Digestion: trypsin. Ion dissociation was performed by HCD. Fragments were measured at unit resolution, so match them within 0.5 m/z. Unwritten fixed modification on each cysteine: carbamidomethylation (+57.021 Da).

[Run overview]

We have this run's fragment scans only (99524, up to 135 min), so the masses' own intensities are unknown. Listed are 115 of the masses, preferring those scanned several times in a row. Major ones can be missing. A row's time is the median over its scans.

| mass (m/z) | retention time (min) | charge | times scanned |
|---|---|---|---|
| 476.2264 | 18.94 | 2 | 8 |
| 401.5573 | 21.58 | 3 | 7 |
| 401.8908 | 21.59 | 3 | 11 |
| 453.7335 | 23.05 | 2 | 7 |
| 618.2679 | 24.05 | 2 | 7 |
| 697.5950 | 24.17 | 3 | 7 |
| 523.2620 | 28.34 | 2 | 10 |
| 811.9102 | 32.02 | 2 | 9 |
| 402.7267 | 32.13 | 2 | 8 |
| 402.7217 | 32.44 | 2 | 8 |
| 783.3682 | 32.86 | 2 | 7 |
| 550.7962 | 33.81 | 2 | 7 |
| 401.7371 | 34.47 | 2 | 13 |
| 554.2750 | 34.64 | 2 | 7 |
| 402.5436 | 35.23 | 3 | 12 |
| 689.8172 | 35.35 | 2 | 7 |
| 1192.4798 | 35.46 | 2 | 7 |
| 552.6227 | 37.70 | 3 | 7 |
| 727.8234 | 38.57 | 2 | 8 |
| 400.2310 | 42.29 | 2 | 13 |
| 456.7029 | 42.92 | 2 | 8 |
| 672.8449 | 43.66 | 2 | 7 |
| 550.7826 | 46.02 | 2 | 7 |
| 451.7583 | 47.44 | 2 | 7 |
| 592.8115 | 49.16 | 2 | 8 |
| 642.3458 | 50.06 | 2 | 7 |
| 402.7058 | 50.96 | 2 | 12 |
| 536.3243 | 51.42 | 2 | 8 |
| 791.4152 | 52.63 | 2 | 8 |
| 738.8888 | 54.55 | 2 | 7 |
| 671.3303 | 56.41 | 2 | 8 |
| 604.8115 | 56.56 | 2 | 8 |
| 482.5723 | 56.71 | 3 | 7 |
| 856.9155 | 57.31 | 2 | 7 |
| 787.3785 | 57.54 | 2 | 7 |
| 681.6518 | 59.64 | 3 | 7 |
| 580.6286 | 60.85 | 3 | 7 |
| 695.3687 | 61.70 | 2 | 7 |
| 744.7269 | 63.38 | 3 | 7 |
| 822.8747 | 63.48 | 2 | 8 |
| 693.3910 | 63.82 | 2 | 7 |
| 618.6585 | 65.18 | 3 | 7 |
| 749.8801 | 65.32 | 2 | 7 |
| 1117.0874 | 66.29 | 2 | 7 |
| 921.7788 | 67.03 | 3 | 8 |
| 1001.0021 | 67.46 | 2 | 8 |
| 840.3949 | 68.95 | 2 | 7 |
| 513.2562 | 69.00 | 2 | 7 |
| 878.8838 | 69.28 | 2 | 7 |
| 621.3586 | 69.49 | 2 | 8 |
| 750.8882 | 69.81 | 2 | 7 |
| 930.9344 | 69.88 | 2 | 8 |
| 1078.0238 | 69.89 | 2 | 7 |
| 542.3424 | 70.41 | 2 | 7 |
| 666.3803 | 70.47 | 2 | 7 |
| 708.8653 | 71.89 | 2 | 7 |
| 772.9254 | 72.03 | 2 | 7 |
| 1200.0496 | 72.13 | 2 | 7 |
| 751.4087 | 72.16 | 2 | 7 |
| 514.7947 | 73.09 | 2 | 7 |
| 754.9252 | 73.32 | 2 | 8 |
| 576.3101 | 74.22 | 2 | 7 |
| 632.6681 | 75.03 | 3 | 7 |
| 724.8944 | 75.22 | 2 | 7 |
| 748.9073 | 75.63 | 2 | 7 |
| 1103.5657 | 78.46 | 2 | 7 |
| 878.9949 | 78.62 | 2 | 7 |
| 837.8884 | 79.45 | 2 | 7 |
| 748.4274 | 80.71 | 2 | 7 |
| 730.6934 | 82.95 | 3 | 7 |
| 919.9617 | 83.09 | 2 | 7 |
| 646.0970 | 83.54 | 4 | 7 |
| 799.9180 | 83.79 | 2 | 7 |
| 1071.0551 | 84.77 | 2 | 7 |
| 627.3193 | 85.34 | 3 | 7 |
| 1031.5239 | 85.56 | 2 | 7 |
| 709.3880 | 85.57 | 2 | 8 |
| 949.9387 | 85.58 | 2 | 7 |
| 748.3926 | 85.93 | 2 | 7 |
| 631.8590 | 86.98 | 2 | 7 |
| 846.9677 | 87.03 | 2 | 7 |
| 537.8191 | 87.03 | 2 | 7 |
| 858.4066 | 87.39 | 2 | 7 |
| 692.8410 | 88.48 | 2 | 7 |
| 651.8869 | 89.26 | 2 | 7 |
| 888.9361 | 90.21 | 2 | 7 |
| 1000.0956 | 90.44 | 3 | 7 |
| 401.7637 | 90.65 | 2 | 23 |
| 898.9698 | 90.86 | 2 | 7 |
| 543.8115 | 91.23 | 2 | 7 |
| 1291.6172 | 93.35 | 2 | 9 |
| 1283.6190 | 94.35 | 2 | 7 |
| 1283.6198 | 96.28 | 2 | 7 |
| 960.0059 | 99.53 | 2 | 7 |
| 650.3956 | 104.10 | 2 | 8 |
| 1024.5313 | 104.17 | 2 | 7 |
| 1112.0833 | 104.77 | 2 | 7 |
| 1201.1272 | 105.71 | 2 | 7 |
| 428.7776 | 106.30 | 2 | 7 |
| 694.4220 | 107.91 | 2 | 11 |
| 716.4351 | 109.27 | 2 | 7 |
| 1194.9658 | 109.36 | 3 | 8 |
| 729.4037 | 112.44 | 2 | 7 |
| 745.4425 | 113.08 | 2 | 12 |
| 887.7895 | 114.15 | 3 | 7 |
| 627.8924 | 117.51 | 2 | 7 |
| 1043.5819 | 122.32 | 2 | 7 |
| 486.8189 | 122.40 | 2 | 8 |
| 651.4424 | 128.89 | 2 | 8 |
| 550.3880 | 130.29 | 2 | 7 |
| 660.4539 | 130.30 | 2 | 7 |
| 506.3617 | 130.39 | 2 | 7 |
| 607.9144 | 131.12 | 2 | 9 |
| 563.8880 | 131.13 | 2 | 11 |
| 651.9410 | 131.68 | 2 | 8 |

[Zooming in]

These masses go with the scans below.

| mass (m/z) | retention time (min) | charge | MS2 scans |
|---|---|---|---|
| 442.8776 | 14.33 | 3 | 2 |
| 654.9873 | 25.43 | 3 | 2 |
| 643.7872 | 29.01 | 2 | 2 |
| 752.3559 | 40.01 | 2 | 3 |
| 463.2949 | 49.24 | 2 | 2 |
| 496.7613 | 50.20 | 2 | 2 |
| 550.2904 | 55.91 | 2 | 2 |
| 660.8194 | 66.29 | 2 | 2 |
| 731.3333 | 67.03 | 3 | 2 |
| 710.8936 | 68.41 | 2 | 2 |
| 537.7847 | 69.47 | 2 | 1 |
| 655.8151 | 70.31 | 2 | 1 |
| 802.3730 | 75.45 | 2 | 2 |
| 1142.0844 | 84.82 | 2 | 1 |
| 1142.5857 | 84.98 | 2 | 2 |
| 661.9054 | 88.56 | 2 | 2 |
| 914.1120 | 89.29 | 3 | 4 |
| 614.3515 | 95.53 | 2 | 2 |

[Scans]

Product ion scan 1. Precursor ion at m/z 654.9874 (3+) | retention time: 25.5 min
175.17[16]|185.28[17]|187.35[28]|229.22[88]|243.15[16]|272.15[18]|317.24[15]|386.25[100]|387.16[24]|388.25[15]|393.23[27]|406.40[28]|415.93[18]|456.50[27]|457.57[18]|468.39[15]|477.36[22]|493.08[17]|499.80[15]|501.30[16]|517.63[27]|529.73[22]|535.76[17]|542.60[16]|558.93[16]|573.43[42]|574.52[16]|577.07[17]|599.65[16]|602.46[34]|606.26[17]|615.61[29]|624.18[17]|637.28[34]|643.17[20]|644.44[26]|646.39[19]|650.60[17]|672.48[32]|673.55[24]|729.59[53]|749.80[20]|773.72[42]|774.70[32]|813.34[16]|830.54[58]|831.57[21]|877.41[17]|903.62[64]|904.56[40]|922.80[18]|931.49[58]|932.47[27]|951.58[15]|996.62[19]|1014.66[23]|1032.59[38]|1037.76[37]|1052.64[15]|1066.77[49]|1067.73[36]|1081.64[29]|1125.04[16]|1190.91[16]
Top hit: RDTTVVTGTTTTNNDPNR
Chance of being right: 99%
Other candidates: none found
Ions assigned:
mz,ion
386.25,y3
931.49,y8
830.54,y7 or b8
729.59,y6
573.43,b5
773.72,b7
1032.59,y9 or b10
672.48,b6
615.61,y5
187.35,b3++
932.47,y8 isotope
644.44,a6
387.16,y3 isotope
1014.66,b10-H2O or y9-H2O
646.39,y12++
272.15,b2
415.93,b8++ or y7++
574.52,b5 isotope
501.30,y4
175.17,y1

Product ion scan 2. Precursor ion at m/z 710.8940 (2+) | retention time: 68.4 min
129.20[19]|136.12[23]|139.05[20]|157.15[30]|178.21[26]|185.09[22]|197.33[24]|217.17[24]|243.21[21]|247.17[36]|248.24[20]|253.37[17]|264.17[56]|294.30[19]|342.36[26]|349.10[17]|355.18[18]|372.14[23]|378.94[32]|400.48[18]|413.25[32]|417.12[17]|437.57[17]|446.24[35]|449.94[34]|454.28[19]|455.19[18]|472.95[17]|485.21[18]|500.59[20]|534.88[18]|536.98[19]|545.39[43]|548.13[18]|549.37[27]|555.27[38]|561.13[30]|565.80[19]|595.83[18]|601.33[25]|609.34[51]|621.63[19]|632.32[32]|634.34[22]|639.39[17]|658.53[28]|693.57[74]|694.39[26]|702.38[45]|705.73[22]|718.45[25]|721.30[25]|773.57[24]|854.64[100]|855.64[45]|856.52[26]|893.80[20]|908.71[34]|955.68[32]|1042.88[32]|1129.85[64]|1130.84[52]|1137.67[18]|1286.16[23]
Top hit: QYSSTPVLVLSAR
Chance of being right: 99%
Other candidates: none found
Ions assigned:
mz,ion
854.64,y8
1129.85,y11
264.17,a2
1130.84,y11 isotope
855.64,y8 isotope
702.38,precursor-H2O++
545.39,y5
446.24,y4
1042.88,y10
955.68,y9
157.15,y1-H2O
658.53,y6
549.37,b5-H2O
136.12,immonium Y

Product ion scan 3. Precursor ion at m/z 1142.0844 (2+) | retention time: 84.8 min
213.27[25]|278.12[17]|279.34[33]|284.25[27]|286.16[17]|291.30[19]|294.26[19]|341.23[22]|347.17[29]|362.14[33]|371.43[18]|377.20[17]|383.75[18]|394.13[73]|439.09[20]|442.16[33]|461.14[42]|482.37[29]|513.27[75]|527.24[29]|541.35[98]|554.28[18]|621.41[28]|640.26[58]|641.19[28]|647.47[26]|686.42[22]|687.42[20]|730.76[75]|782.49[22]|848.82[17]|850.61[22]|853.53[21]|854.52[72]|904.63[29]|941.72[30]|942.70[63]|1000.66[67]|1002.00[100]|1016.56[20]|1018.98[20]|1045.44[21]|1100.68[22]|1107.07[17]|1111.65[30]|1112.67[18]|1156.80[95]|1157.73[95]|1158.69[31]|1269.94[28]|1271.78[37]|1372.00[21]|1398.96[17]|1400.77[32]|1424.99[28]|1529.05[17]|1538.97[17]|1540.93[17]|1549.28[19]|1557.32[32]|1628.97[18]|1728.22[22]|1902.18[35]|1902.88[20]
Top hit: IVAVGTSQEEIGVFGAQTSAYR
Chance of being right: 90%
Other candidates: none found
Ions assigned:
mz,ion
541.35,b6
1156.80,y11
1000.66,y9
1269.94,y12
284.25,b3
213.27,b2
853.53,y8
1398.96,y13
1540.93,b16-H2O

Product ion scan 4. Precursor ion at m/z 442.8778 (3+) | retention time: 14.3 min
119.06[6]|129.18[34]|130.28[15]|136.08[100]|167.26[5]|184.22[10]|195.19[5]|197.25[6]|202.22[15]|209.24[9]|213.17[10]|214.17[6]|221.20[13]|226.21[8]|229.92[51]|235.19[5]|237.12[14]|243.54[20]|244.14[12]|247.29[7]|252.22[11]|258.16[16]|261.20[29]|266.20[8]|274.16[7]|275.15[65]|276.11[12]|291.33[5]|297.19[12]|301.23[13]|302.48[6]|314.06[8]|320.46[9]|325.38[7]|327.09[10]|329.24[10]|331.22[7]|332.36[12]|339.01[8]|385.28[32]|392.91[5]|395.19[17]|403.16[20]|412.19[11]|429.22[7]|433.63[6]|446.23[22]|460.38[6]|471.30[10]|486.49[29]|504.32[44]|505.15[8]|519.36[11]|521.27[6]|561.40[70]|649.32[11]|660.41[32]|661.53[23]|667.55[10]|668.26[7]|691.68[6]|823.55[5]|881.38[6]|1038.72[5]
Top hit: HHQTYVDNANK
Chance of being right: 99%
Other candidates: none found
Ions assigned:
mz,ion
136.08,immonium Y
561.40,y5
275.15,b2
504.32,b4
129.18,y1-H2O
385.28,b3-H2O
660.41,y6
261.20,y2
446.23,y4
403.16,b3
202.22,b3++
332.36,y3
244.14,y2-NH3
412.19,y7++
649.32,b5-H2O
505.15,b4 isotope
429.22,y4-NH3
325.38,b5-H2O++
247.29,a2
881.38,b7
823.55,y7

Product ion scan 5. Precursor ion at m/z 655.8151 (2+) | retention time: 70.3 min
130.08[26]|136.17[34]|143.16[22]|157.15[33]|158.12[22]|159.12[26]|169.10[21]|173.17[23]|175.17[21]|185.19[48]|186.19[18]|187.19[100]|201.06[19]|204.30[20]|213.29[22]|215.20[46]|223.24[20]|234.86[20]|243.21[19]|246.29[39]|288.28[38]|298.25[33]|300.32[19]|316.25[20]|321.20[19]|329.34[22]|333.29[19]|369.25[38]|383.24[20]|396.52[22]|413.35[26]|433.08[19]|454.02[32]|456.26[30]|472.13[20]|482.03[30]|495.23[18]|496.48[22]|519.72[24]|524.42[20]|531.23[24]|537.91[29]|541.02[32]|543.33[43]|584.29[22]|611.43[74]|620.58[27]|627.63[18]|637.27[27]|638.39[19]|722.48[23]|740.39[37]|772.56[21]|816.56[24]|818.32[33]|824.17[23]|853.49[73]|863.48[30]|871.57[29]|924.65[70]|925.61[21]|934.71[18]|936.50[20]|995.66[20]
Top hit: DVTAALESYDAR
Chance of being right: 99%
Other candidates: none found
Ions assigned:
mz,ion
187.19,a2
611.43,y5
853.49,y7
924.65,y8
215.20,b2
246.29,y2
288.28,a3
369.25,b4-H2O
740.39,y6
136.17,immonium Y
298.25,b3-H2O
157.15,y1-H2O
175.17,y1
925.61,y8 isotope
524.42,y4
995.66,y9
316.25,b3

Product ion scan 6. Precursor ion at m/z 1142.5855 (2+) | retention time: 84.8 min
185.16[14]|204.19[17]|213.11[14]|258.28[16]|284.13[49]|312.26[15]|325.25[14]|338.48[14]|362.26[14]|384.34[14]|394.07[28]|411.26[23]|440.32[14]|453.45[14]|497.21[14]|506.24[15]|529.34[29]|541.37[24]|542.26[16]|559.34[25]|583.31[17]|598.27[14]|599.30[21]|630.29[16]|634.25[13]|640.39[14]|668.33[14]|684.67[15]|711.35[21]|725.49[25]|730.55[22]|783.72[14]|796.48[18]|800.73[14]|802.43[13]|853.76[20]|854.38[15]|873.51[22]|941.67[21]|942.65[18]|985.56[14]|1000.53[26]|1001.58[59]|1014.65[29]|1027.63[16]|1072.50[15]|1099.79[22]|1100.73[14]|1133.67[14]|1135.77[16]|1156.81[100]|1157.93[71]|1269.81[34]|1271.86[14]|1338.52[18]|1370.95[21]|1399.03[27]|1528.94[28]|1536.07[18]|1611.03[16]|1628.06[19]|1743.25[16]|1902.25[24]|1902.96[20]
Top hit: IVAVGTSQEEIGVFGAQTSAYR isolated at M+1
Chance of being right: 99%
Other candidates: none found
Ions assigned:
mz,ion
1156.81,y11
1157.93,y11 isotope
284.13,b3
1269.81,y12
1014.65,b10
1399.03,y13
1000.53,y9
725.49,y6
541.37,b6
1099.79,y10
853.76,y8
796.48,y7
1100.73,y10 isotope
440.32,b5
185.16,a2
338.48,y2
213.11,b2

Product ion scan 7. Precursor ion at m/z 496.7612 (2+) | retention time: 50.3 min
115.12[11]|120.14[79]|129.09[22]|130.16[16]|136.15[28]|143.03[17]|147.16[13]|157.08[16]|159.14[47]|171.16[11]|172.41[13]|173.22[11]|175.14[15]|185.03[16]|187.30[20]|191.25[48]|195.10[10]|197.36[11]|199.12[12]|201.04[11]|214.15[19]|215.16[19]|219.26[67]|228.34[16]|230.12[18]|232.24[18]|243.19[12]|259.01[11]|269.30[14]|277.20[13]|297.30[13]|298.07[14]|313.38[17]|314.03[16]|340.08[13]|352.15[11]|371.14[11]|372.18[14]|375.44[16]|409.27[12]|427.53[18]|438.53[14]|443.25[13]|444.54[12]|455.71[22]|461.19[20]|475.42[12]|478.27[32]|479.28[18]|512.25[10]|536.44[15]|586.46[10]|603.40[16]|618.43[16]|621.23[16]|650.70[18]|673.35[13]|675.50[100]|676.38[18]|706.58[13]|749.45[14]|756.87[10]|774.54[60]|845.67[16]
Top hit: FAVGGADSLR
Chance of being right: 99%
Other candidates: none found
Ions assigned:
mz,ion
675.50,y7
219.26,b2
774.54,y8
191.25,a2
676.38,y7 isotope
845.67,y9
618.43,y6 or b7
375.44,y3 or b4
175.14,y1

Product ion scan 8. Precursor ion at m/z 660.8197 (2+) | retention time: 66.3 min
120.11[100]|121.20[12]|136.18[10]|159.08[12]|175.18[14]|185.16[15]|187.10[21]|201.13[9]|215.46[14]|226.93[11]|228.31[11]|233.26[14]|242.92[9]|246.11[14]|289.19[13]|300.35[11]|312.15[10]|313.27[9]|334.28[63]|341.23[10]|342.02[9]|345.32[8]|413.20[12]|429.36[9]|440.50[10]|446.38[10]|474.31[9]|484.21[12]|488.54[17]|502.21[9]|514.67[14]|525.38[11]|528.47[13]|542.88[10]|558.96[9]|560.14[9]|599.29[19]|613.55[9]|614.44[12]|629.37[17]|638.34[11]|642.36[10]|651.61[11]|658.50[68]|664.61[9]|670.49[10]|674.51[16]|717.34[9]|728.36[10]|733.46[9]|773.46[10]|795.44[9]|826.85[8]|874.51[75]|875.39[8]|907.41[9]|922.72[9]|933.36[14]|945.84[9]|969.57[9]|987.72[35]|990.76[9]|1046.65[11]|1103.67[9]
Top hit: DAFLTDPDEAVK
Chance of being right: 99%
Other candidates: none found
Ions assigned:
mz,ion
120.11,immonium F
874.51,y8
658.50,y6
334.28,b3
987.72,y9
187.10,b2
246.11,y2
159.08,a2
300.35,y3-NH3
228.31,y2-H2O
446.38,y4
773.46,y7
429.36,b4-H2O or y4-NH3
969.57,y9-H2O

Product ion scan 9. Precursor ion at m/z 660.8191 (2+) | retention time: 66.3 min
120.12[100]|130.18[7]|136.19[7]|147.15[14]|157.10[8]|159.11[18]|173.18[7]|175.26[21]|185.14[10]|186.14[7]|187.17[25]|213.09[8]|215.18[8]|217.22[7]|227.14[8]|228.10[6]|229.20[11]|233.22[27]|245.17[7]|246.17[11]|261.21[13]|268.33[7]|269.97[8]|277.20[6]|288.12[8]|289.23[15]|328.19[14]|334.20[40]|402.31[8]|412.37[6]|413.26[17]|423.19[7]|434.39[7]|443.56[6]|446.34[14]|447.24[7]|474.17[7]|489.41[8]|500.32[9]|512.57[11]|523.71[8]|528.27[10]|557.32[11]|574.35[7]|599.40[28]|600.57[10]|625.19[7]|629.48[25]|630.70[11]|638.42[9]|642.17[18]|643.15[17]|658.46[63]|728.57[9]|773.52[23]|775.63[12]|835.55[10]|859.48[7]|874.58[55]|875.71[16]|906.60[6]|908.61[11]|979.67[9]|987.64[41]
The same precursor as scan 8 and at about the same time. The peaks in common include scan 8's b2, b3, y2, y4, y6, y7, y8 and y9.
Top hit: DAFLTDPDEAVK
Chance of being right: 99%
Other candidates: none found
Ions assigned:
mz,ion
120.12,immonium F
658.46,y6
874.58,y8
987.64,y9
334.20,b3
187.17,b2
773.52,y7
159.11,a2
875.71,y8 isotope
446.34,y4
147.15,y1
246.17,y2
229.20,y2-NH3
130.18,y1-NH3

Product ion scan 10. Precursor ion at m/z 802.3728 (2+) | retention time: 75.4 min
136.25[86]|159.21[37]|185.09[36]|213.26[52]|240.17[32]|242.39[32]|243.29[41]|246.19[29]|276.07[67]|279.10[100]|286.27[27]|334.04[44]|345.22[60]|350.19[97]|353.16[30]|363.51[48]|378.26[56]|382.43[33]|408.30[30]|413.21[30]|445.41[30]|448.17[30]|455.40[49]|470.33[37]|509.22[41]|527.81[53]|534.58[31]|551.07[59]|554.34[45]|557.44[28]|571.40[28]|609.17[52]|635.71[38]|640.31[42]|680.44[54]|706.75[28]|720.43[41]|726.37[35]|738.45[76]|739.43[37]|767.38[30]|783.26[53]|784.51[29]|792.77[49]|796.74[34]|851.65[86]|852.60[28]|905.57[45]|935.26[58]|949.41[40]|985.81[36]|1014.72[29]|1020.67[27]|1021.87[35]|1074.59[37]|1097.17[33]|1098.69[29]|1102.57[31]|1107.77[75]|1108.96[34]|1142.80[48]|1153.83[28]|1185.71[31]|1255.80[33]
Top hit: YDAFGAQLESPYSR
Chance of being right: 99%
Other candidates: none found
Ions assigned:
mz,ion
279.10,b2
350.19,b3
851.65,y7
738.45,y6
1107.77,y10
609.17,y5
554.34,b5
739.43,y6 isotope
1108.96,y10 isotope
852.60,y7 isotope

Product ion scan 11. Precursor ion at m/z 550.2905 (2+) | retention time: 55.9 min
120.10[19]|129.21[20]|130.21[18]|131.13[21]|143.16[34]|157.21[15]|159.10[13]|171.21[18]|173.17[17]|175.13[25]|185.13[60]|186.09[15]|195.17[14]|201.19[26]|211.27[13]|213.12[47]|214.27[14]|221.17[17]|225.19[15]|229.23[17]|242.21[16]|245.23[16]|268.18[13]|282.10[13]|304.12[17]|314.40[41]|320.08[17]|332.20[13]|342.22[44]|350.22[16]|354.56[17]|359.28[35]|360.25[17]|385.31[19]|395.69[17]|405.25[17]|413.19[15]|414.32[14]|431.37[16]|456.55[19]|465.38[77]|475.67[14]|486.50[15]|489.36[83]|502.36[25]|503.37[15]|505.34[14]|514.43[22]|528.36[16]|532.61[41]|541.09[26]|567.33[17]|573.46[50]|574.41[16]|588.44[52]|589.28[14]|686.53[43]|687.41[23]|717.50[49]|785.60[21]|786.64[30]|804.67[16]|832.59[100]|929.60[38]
Top hit: GLPDEVSLNR
Chance of being right: 99%
Other candidates: none found
Ions assigned:
mz,ion
832.59,y7
489.36,y4
465.38,y8++
588.44,y5
717.50,y6
929.60,y8
359.28,y6++
143.16,a2
175.13,y1
385.31,y3-NH3
171.21,b2
157.21,y1-H2O
589.28,y5 isotope
268.18,b3

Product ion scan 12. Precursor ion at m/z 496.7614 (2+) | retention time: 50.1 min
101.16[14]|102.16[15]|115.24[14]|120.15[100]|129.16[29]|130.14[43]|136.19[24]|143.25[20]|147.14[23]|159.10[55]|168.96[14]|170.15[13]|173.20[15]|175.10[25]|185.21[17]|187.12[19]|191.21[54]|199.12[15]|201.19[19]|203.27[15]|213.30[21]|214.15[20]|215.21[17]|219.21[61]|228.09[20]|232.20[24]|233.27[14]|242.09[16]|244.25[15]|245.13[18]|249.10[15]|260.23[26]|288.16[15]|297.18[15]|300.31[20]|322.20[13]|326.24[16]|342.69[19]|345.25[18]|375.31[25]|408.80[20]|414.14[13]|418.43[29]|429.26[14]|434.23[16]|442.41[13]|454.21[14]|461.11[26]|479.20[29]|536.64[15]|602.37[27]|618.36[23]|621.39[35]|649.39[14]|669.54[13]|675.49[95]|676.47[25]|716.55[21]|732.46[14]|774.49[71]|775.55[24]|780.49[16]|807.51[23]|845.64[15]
The same precursor as scan 7 and at about the same time. The peaks in common include that scan's b2, y1, y7, y8 and y9.
Top hit: FAVGGADSLR
Chance of being right: 99%
Other candidates: none found
Ions assigned:
mz,ion
675.49,y7
774.49,y8
219.21,b2
191.21,a2
175.10,y1
676.47,y7 isotope
375.31,y3 or b4
775.55,y8 isotope
618.36,y6 or b7
300.31,b3-H2O
201.19,b2-H2O
845.64,y9
288.16,y2

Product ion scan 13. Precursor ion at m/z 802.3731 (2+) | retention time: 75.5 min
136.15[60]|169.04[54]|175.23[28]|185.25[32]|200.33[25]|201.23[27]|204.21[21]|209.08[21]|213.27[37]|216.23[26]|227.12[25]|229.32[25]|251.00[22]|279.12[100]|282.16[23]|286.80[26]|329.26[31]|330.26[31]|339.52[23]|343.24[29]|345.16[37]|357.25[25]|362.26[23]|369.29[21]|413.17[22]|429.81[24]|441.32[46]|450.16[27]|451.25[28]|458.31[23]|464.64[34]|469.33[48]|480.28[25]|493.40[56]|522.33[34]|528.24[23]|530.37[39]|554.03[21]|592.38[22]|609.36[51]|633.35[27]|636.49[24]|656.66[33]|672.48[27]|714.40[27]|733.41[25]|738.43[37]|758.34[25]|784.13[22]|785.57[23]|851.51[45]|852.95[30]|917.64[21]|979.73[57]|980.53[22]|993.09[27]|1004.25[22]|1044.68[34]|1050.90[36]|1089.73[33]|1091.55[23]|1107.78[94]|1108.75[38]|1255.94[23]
The same precursor as scan 10 and at about the same time. The peaks in common include that scan's b2, y5, y6, y7 and y10.
Top hit: YDAFGAQLESPYSR
Chance of being right: 99%
Other candidates: none found
Ions assigned:
mz,ion
279.12,b2
1107.78,y10
979.73,y8
609.36,y5
469.33,a4
851.51,y7
1108.75,y10 isotope
738.43,y6
522.33,y4
175.23,y1
480.28,b4-NH3
592.38,y5-NH3
980.53,y8 isotope

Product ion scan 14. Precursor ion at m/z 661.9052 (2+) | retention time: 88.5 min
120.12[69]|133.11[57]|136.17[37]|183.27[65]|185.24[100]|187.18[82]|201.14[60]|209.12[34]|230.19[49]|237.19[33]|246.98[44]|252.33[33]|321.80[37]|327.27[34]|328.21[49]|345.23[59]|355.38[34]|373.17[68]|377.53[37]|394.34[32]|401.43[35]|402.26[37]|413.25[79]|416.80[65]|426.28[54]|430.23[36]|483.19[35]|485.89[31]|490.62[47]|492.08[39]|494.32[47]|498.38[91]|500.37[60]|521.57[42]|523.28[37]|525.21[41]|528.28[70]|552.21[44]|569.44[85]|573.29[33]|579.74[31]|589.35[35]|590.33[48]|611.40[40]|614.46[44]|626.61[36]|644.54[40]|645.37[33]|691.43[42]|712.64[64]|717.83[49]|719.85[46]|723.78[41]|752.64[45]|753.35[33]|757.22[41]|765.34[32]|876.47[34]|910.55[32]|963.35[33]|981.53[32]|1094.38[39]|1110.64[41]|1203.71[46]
Top hit: SLVVLVTLPPER
Chance of being right: 85%
Other candidates: SLVLVVTLPPER (confidence 5%)
Ions assigned, assuming the first:
mz,ion
498.38,y4
183.27,b2-H2O
712.64,y6 or b7
201.14,b2
611.40,y5
401.43,y3

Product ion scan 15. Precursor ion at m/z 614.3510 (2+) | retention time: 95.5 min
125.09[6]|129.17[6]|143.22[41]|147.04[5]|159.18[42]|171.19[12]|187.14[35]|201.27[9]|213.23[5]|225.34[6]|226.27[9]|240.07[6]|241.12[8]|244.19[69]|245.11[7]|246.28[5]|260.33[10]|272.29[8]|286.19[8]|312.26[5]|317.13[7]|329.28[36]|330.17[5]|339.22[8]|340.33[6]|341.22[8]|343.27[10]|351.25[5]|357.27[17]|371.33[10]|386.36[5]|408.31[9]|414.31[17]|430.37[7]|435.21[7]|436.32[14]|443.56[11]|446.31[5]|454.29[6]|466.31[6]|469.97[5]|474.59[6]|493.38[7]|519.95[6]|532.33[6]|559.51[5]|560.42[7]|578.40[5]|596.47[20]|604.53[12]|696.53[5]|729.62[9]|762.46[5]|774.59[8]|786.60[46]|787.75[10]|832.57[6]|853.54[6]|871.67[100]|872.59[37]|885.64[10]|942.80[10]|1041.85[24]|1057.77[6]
Top hit: GLDGVGGLEGLLK
Chance of being right: 99%
Other candidates: none found
Ions assigned:
mz,ion
786.60,y8
143.22,a2
414.31,a5
171.19,b2
443.56,y9++
260.33,y2
885.64,y9
942.80,y10
343.27,b4
787.75,y8 isotope
729.62,y7
286.19,b3
430.37,y4
1057.77,y11
129.17,y1-H2O
559.51,y5

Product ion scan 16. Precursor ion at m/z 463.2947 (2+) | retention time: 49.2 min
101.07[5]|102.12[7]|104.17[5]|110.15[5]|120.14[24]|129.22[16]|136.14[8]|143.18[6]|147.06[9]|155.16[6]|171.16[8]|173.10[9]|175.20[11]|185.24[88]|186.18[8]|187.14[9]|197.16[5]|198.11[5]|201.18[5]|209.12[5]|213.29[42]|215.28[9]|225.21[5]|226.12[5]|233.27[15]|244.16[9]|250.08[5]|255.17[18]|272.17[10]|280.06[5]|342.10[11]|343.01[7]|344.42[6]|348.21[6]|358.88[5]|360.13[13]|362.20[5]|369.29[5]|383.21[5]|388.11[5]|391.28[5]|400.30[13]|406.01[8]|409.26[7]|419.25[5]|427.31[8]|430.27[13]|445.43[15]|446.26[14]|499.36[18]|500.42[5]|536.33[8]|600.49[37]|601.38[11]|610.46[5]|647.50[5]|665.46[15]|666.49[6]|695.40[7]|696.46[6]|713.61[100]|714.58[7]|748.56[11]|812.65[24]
Top hit: LVLTVQPR
Chance of being right: 99%
Other candidates: none found
Ions assigned:
mz,ion
713.61,y6
185.24,a2
213.29,b2
600.49,y5
812.65,y7
499.36,y4
255.17,y2-NH3
400.30,y3
601.38,y5 isotope
175.20,y1
272.17,y2
427.31,b4
714.58,y6 isotope
383.21,y3-NH3
500.42,y4 isotope

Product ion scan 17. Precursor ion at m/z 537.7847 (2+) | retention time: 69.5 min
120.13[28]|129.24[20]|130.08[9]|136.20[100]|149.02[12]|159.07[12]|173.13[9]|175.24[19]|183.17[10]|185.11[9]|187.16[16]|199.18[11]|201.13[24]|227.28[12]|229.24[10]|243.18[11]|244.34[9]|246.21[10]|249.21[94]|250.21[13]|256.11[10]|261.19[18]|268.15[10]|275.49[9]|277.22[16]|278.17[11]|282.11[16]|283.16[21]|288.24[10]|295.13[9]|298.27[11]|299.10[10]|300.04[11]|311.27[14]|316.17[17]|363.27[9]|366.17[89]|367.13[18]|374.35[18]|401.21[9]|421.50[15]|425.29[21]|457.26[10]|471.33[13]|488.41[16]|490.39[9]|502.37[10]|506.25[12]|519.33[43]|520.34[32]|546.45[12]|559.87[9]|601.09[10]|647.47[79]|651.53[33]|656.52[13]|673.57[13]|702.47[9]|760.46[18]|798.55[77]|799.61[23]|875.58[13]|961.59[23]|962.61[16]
Top hit: LYFYNLNK
Chance of being right: 99%
Other candidates: none found
Ions assigned:
mz,ion
136.20,immonium Y
249.21,a2
798.55,y6
651.53,y5
120.13,immonium F
799.61,y6 isotope
961.59,y7
129.24,y1-H2O
374.35,y3
261.19,y2
488.41,y4
277.22,b2
962.61,y7 isotope
471.33,y4-NH3

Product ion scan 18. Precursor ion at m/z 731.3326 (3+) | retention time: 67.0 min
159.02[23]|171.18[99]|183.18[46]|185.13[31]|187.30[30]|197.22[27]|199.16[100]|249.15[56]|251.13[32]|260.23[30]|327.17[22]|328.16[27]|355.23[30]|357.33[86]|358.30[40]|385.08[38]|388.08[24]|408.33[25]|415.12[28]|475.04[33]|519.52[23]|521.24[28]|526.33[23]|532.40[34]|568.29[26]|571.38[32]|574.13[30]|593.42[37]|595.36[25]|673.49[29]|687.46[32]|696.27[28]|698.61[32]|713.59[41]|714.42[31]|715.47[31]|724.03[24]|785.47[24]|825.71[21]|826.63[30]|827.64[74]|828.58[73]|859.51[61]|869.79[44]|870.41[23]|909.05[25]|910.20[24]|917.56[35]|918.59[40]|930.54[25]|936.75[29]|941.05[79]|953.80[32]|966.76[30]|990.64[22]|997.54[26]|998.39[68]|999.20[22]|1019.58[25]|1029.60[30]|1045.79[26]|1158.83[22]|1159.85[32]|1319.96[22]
Top hit: VVIYDGSYHEVDSSEM(ox)AFK
Chance of being right: 55%
Other candidates: none found
Ions assigned:
mz,ion
199.16,b2
171.18,a2
941.05,y16++
859.51,y15++
183.18,y3++
698.61,y18+++
1029.60,y9
997.54,y17++
408.33,y7++
930.54,y8
724.03,b13-H2O++

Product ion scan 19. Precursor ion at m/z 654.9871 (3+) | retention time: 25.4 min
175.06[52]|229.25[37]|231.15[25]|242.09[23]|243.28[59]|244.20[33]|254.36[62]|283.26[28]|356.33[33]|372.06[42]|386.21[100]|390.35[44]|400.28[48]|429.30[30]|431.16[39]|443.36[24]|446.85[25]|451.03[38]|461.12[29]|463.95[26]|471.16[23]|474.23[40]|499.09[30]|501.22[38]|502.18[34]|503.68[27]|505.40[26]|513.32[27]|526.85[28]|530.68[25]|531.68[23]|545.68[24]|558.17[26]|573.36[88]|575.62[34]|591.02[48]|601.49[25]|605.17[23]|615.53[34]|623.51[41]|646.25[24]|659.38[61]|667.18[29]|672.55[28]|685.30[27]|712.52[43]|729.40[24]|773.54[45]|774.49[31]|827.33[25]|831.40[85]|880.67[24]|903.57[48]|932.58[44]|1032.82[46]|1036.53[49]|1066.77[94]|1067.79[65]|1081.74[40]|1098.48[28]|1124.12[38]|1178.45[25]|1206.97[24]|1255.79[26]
The same precursor as scan 1 and at about the same time. Shared peaks include that scan's b6, b7, y1, y3, y4, y5, y6 and y12++.
Top hit: RDTTVVTGTTTTNNDPNR
Chance of being right: 99%
Other candidates: none found
Ions assigned:
mz,ion
386.21,y3
573.36,b5
175.06,y1
773.54,b7
474.23,b4
501.22,y4
615.53,y5
672.55,b6
729.40,y6
646.25,y12++

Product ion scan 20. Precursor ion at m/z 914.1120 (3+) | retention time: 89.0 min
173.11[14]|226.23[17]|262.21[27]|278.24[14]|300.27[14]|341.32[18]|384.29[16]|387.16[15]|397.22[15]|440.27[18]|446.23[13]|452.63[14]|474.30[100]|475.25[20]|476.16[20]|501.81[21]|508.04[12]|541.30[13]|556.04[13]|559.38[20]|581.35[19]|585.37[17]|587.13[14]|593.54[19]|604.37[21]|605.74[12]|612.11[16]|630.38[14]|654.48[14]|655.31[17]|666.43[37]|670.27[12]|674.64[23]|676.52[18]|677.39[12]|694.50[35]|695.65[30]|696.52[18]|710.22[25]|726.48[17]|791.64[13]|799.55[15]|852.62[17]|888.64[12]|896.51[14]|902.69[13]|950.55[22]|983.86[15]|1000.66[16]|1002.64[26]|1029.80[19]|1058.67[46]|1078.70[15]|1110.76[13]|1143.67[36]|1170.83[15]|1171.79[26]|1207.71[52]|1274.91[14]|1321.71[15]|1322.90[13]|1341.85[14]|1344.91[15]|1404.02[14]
Top hit: IGWHSLPGATVDNAGSVQFESLPDDK
Chance of being right: 90%
Other candidates: none found
Ions assigned:
mz,ion
474.30,y4
694.50,b6
262.21,y2
1002.64,b10-H2O
950.55,y8
475.25,y4 isotope
581.35,b5
676.52,b6-H2O
1321.71,y12
1078.70,y9
791.64,b7
902.69,y17-H2O++
1322.90,y12 isotope

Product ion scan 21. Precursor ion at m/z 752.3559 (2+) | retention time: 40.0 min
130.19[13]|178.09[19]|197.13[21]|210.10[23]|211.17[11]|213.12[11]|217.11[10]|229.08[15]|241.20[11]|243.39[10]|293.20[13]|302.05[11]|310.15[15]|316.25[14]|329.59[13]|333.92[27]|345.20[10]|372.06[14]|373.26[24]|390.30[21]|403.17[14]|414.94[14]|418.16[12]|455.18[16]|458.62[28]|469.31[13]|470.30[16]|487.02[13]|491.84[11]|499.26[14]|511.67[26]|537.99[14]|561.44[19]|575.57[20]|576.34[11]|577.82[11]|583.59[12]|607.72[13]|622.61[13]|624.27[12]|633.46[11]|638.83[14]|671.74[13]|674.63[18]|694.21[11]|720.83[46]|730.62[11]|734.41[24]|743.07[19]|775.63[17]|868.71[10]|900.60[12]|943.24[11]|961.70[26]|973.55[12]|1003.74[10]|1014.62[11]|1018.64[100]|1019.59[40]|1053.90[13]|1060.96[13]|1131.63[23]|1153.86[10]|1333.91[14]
Top hit: LGSDLGGEAEGGAGTGR
Chance of being right: 99%
Other candidates: none found
Ions assigned:
mz,ion
1018.64,y12
1019.59,y12 isotope
961.70,y11
373.26,b4
1131.63,y13
390.30,y4
575.57,y7
775.63,y9
316.25,y3-NH3
1333.91,y15
345.20,a4

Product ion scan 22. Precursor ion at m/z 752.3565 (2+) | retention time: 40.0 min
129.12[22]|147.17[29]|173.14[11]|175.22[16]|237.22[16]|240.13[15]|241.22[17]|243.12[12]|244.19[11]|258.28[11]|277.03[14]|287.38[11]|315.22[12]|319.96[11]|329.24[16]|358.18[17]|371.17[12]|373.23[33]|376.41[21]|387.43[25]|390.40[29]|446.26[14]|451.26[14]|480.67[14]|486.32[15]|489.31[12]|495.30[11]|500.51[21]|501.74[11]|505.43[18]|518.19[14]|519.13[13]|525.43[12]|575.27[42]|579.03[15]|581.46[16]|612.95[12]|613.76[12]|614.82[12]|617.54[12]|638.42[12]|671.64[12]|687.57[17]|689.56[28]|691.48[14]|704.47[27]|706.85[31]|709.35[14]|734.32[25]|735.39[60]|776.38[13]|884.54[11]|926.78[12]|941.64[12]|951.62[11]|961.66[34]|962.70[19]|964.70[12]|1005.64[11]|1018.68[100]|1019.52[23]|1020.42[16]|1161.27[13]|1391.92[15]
Same precursor as scan 21 and at about the same time. The peaks in common include scan 21's b4, y4, y7, y11 and y12.
Top hit: LGSDLGGEAEGGAGTGR
Chance of being right: 99%
Other candidates: none found
Ions assigned:
mz,ion
1018.68,y12
575.27,y7
961.66,y11
373.23,b4
390.40,y4
704.47,y8
1019.52,y12 isotope
962.70,y11 isotope
175.22,y1
486.32,b5
240.13,b3-H2O
518.19,y6
315.22,y3-H2O
525.43,b6-H2O
258.28,b3

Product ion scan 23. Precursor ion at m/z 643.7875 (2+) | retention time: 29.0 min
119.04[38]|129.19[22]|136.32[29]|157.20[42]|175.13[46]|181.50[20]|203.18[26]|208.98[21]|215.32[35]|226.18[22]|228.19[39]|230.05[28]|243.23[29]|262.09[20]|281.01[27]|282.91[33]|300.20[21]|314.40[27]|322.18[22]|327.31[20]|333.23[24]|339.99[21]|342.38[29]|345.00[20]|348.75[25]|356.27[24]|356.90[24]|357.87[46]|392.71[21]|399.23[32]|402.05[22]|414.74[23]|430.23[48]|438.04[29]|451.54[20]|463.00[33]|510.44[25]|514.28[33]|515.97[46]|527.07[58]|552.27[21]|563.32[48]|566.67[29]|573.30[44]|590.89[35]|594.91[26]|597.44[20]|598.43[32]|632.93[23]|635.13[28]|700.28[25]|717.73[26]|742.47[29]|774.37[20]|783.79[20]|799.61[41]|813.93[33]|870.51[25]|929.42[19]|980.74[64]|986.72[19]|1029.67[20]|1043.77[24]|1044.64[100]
Top hit: IEGDTAYNTM(ox)R
Chance of being right: 99%
Other candidates: none found
Ions assigned:
mz,ion
1044.64,y9
175.13,y1
157.20,y1-H2O
215.32,a2
136.32,immonium Y
243.23,b2
635.13,precursor-H2O++
700.28,y5
322.18,y2
300.20,b3

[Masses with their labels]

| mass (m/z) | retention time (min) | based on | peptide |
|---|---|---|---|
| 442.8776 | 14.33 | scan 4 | HHQTYVDNANK |
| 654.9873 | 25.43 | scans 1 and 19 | RDTTVVTGTTTTNNDPNR |
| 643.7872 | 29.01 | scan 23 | IEGDTAYNTM(ox)R |
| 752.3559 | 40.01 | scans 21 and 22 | LGSDLGGEAEGGAGTGR |
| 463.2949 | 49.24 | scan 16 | LVLTVQPR |
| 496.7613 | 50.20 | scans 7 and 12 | FAVGGADSLR |
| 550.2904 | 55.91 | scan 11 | GLPDEVSLNR |
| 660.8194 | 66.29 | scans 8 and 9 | DAFLTDPDEAVK |
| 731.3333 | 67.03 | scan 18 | VVIYDGSYHEVDSSEM(ox)AFK (uncertain) |
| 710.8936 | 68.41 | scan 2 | QYSSTPVLVLSAR |
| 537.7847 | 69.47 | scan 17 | LYFYNLNK |
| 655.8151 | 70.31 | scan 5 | DVTAALESYDAR |
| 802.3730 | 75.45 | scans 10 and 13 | YDAFGAQLESPYSR |
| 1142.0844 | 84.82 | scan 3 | IVAVGTSQEEIGVFGAQTSAYR |
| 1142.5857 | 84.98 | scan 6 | IVAVGTSQEEIGVFGAQTSAYR isolated at M+1 |
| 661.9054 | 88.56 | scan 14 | SLVVLVTLPPER |
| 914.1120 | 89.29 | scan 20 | IGWHSLPGATVDNAGSVQFESLPDDK |
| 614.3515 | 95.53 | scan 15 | GLDGVGGLEGLLK |